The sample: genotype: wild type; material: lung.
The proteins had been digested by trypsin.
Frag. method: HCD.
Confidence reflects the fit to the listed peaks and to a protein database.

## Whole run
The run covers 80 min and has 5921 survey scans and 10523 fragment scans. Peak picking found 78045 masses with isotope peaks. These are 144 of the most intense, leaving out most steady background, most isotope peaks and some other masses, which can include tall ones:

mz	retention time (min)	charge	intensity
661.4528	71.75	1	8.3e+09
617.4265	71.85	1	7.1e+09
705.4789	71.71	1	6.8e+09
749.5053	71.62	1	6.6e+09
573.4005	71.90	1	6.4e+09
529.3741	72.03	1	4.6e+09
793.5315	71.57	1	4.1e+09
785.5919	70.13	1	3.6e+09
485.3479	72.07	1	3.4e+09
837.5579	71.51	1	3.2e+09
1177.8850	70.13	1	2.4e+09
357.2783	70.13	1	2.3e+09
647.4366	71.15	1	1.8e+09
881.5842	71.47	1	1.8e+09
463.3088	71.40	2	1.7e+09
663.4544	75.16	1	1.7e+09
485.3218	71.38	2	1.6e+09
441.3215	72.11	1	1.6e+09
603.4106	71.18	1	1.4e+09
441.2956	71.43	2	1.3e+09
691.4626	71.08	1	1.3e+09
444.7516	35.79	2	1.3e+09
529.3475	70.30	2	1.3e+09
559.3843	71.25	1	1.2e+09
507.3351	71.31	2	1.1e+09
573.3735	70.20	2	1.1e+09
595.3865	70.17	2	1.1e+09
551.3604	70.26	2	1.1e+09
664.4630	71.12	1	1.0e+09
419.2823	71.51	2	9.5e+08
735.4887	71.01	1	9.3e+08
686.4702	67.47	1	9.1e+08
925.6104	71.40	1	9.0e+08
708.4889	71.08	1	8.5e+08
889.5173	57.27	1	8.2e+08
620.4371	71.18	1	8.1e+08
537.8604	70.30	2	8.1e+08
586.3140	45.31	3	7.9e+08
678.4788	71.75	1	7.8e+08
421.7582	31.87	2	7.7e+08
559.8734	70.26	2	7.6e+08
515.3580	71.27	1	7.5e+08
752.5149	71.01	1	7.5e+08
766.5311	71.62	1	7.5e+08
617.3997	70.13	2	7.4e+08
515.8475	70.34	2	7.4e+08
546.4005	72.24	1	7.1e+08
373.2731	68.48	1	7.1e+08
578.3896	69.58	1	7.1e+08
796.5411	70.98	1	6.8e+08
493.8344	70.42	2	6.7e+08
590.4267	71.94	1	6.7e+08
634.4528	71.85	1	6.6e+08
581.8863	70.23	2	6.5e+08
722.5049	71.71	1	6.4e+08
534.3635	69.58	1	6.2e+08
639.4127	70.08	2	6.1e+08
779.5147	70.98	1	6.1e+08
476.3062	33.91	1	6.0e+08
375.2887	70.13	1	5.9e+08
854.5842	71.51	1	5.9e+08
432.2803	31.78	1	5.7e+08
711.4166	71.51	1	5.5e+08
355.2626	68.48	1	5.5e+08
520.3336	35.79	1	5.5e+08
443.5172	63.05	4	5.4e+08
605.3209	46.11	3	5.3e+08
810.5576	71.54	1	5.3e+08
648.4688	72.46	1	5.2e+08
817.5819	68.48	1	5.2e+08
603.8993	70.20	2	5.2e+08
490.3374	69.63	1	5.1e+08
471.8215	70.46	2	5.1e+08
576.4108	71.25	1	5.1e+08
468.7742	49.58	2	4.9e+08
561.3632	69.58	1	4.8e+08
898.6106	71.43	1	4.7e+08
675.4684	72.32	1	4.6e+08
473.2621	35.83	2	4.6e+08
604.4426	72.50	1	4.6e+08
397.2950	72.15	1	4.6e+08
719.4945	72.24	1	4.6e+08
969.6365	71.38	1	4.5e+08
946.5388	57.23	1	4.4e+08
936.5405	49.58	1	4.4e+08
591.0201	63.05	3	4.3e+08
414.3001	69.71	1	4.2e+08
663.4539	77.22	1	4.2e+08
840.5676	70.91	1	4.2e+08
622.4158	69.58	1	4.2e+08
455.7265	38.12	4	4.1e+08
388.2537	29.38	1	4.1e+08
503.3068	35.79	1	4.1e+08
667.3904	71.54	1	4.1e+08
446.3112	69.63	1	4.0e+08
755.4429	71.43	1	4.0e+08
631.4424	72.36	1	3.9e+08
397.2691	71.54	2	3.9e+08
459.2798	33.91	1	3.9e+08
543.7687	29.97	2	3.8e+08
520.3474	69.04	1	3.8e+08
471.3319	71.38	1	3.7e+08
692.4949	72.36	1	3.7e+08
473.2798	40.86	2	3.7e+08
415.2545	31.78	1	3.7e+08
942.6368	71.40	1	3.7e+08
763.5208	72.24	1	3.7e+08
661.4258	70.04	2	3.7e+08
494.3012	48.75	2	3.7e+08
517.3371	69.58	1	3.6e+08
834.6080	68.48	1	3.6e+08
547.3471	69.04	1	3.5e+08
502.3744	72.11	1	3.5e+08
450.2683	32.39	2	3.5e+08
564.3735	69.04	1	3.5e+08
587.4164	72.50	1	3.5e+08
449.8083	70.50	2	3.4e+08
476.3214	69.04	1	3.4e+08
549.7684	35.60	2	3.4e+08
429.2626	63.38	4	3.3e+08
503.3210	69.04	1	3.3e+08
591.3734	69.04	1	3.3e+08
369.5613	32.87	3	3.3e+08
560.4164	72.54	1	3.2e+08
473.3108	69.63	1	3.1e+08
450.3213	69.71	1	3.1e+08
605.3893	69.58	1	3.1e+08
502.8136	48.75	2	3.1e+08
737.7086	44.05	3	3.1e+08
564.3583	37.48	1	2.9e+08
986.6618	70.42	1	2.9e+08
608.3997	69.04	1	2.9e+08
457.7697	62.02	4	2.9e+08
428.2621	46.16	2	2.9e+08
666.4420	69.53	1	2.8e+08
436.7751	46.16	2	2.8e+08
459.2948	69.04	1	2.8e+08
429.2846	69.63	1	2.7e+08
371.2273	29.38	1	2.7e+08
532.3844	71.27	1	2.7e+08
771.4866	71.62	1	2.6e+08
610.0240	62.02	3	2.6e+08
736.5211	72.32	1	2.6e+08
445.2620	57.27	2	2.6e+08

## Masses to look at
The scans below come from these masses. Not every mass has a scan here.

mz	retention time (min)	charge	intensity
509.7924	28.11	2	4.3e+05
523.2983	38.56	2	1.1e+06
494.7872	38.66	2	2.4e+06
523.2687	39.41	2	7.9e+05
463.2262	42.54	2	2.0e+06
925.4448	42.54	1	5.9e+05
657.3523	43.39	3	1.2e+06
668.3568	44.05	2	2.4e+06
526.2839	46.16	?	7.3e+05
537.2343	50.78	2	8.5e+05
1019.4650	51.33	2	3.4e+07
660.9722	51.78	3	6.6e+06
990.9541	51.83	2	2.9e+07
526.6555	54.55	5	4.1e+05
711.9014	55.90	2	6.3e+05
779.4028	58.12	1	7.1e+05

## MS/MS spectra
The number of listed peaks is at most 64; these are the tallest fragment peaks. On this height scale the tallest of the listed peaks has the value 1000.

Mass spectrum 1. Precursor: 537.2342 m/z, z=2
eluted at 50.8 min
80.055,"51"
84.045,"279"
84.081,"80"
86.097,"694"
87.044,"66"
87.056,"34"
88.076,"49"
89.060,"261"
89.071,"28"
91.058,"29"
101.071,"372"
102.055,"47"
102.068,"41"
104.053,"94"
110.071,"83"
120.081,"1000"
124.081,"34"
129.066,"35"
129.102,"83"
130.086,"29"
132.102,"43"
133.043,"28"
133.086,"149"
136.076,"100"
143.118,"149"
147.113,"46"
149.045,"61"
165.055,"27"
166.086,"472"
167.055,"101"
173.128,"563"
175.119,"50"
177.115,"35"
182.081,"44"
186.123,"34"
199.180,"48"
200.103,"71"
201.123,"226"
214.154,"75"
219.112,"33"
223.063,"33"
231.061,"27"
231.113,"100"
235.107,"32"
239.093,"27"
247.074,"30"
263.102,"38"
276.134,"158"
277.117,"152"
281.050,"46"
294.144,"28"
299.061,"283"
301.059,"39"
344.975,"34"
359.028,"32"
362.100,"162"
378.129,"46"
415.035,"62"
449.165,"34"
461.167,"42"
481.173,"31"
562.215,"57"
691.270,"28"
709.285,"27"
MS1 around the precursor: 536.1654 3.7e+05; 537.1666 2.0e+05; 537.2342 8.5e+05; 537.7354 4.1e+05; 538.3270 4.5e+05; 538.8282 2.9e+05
Matches: {"TVMDDFAQF": "99%"}
Labelled peaks:
84.045,Q-NH3 immonium
101.071,Q immonium
104.053,M immonium
120.081,F immonium
166.086,y1
173.128,a2
201.123,b2
276.134,y2-H2O
277.117,y2-NH3
294.144,y2
362.100,int MDD
378.129,int DDF
449.165,int DDFA
461.167,int VMDD
562.215,b5
691.270,b6-H2O
709.285,b6

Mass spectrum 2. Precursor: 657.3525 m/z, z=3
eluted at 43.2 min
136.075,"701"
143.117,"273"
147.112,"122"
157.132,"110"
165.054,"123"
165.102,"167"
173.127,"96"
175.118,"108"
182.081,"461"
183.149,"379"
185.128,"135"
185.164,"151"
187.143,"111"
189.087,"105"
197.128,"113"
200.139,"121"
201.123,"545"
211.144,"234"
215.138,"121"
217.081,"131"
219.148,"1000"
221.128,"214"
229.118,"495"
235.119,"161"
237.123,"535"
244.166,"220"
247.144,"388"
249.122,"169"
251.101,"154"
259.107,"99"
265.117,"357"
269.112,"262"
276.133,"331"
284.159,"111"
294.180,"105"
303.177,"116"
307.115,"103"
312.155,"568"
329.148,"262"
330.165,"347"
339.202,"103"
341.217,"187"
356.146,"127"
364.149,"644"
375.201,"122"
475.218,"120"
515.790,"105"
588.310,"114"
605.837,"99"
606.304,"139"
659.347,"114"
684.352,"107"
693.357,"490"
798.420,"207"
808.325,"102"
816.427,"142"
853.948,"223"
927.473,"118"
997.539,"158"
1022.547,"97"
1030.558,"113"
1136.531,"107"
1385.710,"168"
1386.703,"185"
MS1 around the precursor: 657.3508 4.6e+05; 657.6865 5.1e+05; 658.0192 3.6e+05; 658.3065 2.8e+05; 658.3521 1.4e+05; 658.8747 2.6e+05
Matches: {"VFQPLPHENKPLTLSSY": "90%"}
Labelled peaks:
136.075,Y immonium
182.081,y1
219.148,a2
247.144,b2
251.101,y2-H2O
269.112,y2
339.202,int QPL
356.146,y3
375.201,b3
684.352,y12-H2O²⁺
693.357,y12²⁺
798.420,y14²⁺
853.948,y15-NH3²⁺
927.473,y16-NH3²⁺
1022.547,y9
1385.710,y12
1386.703,y12 iso1

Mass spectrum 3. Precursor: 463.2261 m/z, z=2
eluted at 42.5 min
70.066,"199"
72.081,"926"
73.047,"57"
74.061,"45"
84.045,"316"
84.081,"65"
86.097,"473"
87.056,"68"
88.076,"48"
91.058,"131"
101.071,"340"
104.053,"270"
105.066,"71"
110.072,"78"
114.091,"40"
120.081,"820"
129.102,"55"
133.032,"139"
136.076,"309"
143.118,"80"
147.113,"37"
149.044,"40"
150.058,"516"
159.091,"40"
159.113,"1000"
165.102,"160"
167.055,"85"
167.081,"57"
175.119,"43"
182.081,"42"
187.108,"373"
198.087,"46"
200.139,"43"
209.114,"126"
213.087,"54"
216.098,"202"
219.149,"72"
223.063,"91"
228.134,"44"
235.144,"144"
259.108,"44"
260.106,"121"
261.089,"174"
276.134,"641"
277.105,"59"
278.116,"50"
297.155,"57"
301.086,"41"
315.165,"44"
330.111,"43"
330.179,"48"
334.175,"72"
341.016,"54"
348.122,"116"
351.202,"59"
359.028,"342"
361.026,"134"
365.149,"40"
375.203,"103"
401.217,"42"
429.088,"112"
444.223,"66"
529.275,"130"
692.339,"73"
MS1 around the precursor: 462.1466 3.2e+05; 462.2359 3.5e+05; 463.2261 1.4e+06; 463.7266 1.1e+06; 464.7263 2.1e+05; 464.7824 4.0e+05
Matches: {"SVFQVSQM": "95%"}
Labelled peaks:
72.081,V immonium
84.045,Q-NH3 immonium
101.071,Q immonium
104.053,M immonium
120.081,F immonium
150.058,y1
159.113,a2
187.108,b2
198.087,int SQ-H2O
200.139,int QV-CO
216.098,int SQ
228.134,int QV
260.106,y2-H2O
261.089,y2-NH3
276.134,int FQ
278.116,y2
297.155,int QVS-H2O
315.165,int QVS
334.175,b3
348.122,y3-NH3
365.149,y3
375.203,int VFQ
444.223,b4-H2O

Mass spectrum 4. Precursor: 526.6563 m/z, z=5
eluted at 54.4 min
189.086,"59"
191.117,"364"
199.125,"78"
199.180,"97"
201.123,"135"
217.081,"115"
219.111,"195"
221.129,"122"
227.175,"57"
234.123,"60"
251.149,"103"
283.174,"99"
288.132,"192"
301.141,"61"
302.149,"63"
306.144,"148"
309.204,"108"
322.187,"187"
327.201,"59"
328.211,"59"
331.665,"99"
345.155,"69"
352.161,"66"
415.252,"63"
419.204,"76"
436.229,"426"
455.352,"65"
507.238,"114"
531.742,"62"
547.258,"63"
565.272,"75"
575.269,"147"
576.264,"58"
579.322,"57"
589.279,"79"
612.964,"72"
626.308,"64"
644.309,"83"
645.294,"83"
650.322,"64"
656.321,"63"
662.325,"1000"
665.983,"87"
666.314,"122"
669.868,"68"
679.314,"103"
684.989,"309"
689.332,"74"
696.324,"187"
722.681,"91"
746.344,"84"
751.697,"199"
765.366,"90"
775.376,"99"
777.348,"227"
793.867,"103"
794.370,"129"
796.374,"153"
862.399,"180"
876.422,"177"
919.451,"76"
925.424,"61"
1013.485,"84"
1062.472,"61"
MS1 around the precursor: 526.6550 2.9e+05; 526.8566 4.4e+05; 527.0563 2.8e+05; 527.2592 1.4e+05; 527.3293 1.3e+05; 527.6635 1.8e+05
Matches: {"GTFASLSELH[+57.0215]C[+57.0215]DKLHVDPENFR": "50%", "GTFASLSELHC[+57.0215]D[+57.0215]KLHVDPENFR": "10%", "[+57.0215]-GTFASLSELHC[+57.0215]DKLHVDPENFR": "5%"}
The doubt is over which residue is modified.
Labelled peaks, assuming the first:
189.086,int SE-CO
191.117,int FA-CO
201.123,int SL
217.081,int SE
219.111,int FA
251.149,int LH
288.132,b3-H2O
306.144,b3
322.187,y2
331.665,y5²⁺
352.161,int HVD
419.204,y3-NH3
436.229,y3
507.238,y8²⁺
547.258,y4-H2O
565.272,y4
575.269,y13³⁺
612.964,y14³⁺
644.309,y5-H2O
645.294,y5-NH3
662.325,y5
684.989,y16³⁺
722.681,y17³⁺
751.697,y18³⁺
765.366,y12²⁺
775.376,y19³⁺
777.348,y6
862.399,y13²⁺
876.422,y7
1013.485,y8

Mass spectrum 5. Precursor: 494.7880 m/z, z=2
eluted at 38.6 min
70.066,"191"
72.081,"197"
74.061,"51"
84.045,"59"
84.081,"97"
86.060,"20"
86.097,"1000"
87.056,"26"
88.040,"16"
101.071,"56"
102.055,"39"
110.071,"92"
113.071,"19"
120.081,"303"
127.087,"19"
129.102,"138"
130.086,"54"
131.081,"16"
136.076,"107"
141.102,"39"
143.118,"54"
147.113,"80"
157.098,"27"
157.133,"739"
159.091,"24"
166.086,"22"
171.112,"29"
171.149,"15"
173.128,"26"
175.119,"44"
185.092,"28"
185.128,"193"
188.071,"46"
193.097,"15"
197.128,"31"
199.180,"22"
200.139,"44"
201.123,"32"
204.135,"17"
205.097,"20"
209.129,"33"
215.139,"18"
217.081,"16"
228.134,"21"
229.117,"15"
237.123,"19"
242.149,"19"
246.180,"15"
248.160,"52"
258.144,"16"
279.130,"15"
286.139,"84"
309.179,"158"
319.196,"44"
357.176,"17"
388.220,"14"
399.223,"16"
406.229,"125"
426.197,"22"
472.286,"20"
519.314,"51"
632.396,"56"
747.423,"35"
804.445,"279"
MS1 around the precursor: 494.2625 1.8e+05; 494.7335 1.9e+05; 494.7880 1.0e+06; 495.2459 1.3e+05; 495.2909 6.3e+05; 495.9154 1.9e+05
Matches: {"ALGDLISATK": "99%"}
Labelled peaks:
74.061,T immonium
84.081,K-NH3 immonium
86.097,L/I immonium
88.040,D immonium
129.102,y1-H2O
130.086,y1-NH3
143.118,int LG-CO
147.113,y1
157.133,a2
171.112,int LG
173.128,int IS-CO
185.128,b2
201.123,int IS
229.117,int DL
242.149,b3
248.160,y2
286.139,int LGD
319.196,y3
357.176,b4
388.220,y4-H2O
399.223,int LGDL
406.229,y4
519.314,y5
632.396,y6
747.423,y7
804.445,y8

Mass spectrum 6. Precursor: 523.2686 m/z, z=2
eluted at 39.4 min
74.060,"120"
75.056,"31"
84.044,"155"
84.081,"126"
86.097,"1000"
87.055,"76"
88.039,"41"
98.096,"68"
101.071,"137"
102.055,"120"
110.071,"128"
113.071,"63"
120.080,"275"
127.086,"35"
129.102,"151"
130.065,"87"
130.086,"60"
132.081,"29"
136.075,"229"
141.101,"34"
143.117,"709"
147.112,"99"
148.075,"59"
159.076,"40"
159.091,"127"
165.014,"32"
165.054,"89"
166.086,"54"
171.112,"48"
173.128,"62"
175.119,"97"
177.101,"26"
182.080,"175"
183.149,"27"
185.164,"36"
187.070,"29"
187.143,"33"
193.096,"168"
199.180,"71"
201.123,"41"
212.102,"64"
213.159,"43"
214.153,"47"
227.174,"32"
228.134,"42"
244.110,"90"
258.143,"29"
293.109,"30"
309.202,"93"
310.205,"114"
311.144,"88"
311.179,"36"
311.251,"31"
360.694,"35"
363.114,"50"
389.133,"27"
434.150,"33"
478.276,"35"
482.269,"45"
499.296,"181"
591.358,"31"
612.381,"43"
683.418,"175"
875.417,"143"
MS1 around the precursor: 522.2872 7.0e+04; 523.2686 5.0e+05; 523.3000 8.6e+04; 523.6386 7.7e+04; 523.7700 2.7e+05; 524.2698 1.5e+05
Matches: {"LGHGLLSGEY": "45%"}
Labelled peaks:
84.044,E-H2O immonium
86.097,L/I immonium
102.055,E immonium
110.071,H immonium
136.075,Y immonium
143.117,a2
171.112,b2
182.080,y1
258.143,int LSG
293.109,y2-H2O
478.276,b5
591.358,b6
875.417,y8

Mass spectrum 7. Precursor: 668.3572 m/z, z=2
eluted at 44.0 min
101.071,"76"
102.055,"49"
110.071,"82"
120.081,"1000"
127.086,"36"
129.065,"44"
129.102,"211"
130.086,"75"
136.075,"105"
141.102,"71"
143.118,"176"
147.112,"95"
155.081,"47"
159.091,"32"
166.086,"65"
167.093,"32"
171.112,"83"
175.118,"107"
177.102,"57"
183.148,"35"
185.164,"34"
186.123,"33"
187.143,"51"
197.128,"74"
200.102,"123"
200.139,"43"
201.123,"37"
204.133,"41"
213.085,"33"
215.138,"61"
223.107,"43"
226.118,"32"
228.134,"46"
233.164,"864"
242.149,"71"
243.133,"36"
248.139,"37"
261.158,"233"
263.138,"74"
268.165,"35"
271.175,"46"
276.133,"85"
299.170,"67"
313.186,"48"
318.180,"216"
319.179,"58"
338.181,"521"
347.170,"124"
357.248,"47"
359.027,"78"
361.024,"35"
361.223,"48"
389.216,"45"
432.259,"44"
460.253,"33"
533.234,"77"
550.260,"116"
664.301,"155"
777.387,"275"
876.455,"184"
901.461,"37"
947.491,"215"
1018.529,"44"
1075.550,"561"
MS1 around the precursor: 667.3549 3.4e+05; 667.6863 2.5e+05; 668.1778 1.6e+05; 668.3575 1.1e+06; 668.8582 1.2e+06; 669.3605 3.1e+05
Matches: {"FIGAAVLNPDYR": "99%"}
Labelled peaks:
101.071,int GA-CO
120.081,F immonium
129.065,int GA
136.075,Y immonium
143.118,int IG-CO
171.112,int IG
175.118,y1
200.102,int GAA
200.139,int LN-CO
213.085,int PD
228.134,int LN
233.164,a2
242.149,int IGA
261.158,b2
299.170,int GAAV
313.186,int IGAA
318.180,b3
338.181,y2
361.223,a4
389.216,b4
432.259,a5
460.253,b5
533.234,y4-NH3
550.260,y4
664.301,y5
777.387,y6
876.455,y7
947.491,y8
1018.529,y9
1075.550,y10

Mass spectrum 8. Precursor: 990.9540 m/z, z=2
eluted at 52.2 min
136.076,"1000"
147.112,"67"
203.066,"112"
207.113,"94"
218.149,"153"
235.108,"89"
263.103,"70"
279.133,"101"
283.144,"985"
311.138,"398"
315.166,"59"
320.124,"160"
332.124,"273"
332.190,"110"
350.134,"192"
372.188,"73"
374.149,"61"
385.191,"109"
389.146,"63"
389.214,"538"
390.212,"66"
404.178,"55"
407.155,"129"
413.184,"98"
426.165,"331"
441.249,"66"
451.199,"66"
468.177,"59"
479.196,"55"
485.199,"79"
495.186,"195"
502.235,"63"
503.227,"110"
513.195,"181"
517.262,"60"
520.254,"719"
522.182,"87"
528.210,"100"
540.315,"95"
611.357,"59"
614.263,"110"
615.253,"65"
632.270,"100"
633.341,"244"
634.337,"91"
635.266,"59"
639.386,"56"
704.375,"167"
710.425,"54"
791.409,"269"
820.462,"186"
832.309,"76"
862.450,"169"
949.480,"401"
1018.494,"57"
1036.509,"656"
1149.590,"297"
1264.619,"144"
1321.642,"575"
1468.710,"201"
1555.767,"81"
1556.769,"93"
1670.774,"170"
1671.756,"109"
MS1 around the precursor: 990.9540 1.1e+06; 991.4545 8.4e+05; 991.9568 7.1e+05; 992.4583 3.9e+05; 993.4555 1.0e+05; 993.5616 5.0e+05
Matches: {"YFDSFGDLSSASAIMGNAK": "99%"}
Labelled peaks:
136.076,Y immonium
147.112,y1
203.066,int DS
207.113,int SF-CO
218.149,y2
235.108,int SF
263.103,int FD
283.144,a2
311.138,b2
315.166,y3-NH3
320.124,int FGD
332.124,int FDS-H2O
332.190,y3
350.134,int FDS
372.188,y4-NH3
374.149,int MGNA
389.214,y4
407.155,int DSFG
426.165,b3
485.199,a4
495.186,b4-H2O
503.227,y5-NH3
513.195,b4
520.254,y5
633.341,y6
704.375,y7
791.409,y8
832.309,b7
862.450,y9
949.480,y10
1018.494,y11-H2O
1036.509,y11
1149.590,y12
1264.619,y13
1321.642,y14
1468.710,y15
1670.774,y17

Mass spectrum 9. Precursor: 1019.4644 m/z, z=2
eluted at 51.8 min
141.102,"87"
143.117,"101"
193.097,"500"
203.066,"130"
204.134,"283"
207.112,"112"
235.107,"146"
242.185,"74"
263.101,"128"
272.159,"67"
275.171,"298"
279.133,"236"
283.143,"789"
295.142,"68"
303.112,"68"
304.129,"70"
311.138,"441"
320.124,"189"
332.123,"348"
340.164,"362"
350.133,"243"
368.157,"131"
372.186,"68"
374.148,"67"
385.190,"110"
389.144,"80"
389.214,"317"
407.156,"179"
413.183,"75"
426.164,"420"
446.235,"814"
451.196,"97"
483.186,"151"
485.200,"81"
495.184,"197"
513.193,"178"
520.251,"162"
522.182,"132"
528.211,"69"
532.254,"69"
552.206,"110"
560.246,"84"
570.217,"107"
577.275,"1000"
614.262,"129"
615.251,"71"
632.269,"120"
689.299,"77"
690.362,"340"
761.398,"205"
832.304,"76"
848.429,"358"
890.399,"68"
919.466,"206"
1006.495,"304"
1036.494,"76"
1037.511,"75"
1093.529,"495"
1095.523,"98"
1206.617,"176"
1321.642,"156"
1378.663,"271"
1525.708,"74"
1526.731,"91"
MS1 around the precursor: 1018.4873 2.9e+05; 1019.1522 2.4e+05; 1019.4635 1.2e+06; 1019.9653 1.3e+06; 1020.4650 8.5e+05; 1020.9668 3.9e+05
Matches: unassigned

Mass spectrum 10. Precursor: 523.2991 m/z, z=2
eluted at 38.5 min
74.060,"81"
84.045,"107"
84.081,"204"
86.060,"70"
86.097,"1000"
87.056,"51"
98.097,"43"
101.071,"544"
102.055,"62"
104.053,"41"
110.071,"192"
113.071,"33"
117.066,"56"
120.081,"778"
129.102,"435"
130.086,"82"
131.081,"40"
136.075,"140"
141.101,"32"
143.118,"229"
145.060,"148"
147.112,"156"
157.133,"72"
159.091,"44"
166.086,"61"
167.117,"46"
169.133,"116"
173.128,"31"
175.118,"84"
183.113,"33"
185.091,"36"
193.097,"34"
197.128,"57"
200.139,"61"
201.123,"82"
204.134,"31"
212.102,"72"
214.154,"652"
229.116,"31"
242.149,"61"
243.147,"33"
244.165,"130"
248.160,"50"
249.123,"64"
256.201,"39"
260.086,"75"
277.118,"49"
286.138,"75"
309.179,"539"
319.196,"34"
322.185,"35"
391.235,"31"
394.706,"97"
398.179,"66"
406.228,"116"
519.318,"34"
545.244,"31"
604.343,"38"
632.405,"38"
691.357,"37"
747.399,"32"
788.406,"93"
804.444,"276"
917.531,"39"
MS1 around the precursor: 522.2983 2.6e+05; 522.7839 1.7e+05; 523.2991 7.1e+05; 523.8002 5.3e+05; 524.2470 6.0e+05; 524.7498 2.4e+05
Relative to scan 5, this peptide measures about 57.02 Da heavier. The peaks in common include that scan's y1, y2, y3, y4, y5 and y8. Moved by the same mass: that scan's b2 to 242.149.
Matches: {"[+57.0215]-ALGDLISATK": "75%"}
Labelled peaks:
74.060,T immonium
84.081,K-NH3 immonium
86.097,L/I immonium
101.071,a1
129.102,y1-H2O
130.086,y1-NH3
147.112,y1
214.154,a2
242.149,b2
248.160,y2
286.138,int LGD
319.196,y3
406.228,y4
519.318,y5
804.444,y8
917.531,y9

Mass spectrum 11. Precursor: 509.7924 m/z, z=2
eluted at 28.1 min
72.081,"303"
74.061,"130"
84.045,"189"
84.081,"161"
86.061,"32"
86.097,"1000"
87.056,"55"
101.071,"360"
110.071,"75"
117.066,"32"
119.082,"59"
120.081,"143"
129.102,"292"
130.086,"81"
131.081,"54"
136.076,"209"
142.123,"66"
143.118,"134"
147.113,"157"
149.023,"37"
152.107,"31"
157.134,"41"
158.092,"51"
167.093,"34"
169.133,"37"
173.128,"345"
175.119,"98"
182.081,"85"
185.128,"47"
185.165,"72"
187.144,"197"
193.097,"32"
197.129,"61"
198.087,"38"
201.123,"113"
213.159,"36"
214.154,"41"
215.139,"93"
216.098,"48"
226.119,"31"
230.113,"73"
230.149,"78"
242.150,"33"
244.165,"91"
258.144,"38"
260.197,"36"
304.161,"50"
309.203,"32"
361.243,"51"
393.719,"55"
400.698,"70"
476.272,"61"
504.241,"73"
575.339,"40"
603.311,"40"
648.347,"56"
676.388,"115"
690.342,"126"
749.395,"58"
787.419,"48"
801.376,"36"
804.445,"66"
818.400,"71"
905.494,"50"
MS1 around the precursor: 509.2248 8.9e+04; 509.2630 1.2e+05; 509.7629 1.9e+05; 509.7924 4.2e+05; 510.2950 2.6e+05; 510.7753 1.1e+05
Matches: {"LTQTVDTLK": "99%"}
Labelled peaks:
72.081,V immonium
74.061,T immonium
84.045,Q-NH3 immonium
84.081,K-NH3 immonium
86.097,L/I immonium
101.071,Q immonium
129.102,y1-H2O
130.086,y1-NH3
147.113,y1
187.144,a2
197.129,b2-H2O
215.139,b2
260.197,y2
361.243,y3
393.719,y7-H2O²⁺
476.272,y4
575.339,y5
676.388,y6
787.419,y7-NH3
804.445,y7
905.494,y8

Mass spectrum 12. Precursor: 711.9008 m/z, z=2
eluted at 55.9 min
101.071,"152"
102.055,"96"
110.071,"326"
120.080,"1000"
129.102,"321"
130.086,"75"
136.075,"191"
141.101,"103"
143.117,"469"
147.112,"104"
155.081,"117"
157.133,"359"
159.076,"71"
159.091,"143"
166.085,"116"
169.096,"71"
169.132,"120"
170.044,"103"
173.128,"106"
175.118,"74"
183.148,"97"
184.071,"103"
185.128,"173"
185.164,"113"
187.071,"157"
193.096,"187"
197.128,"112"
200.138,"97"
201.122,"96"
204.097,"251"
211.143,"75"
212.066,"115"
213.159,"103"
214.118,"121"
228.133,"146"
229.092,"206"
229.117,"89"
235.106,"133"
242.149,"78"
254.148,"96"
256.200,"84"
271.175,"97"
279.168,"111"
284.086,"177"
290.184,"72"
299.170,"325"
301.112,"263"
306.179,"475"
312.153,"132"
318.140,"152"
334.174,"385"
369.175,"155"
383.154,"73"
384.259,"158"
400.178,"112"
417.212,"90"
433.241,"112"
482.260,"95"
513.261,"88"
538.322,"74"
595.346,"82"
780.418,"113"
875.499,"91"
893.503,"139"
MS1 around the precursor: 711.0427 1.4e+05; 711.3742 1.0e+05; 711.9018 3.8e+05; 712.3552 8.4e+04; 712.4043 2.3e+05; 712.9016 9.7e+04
Matches: {"ALGGIGPVDLLVNNA": "99%"}
Labelled peaks:
157.133,a2
185.128,b2
187.071,y2-NH3
204.097,y2
228.133,int LGG
242.149,b3
254.148,int GPV
271.175,a4
299.170,b4
301.112,y3-NH3
312.153,int PVD
318.140,y3
369.175,int GPVD
400.178,y4-NH3
417.212,y4
513.261,y5-NH3
538.322,int PVDLL
780.418,b9
875.499,b10-H2O
893.503,b10

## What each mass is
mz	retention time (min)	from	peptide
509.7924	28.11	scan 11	LTQTVDTLK
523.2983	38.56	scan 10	[+57.0215]-ALGDLISATK (uncertain)
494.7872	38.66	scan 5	ALGDLISATK
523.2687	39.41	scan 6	LGHGLLSGEY (only a guess)
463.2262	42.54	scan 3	SVFQVSQM
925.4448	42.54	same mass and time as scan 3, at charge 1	SVFQVSQM
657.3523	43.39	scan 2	VFQPLPHENKPLTLSSY
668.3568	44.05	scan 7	FIGAAVLNPDYR
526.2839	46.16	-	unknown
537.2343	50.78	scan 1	TVMDDFAQF
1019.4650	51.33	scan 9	unknown
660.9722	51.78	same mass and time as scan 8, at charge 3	YFDSFGDLSSASAIMGNAK
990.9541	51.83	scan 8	YFDSFGDLSSASAIMGNAK
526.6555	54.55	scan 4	GTFASLSELH[+57.0215]C[+57.0215]DKLHVDPENFR (only a guess)
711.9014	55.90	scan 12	ALGGIGPVDLLVNNA
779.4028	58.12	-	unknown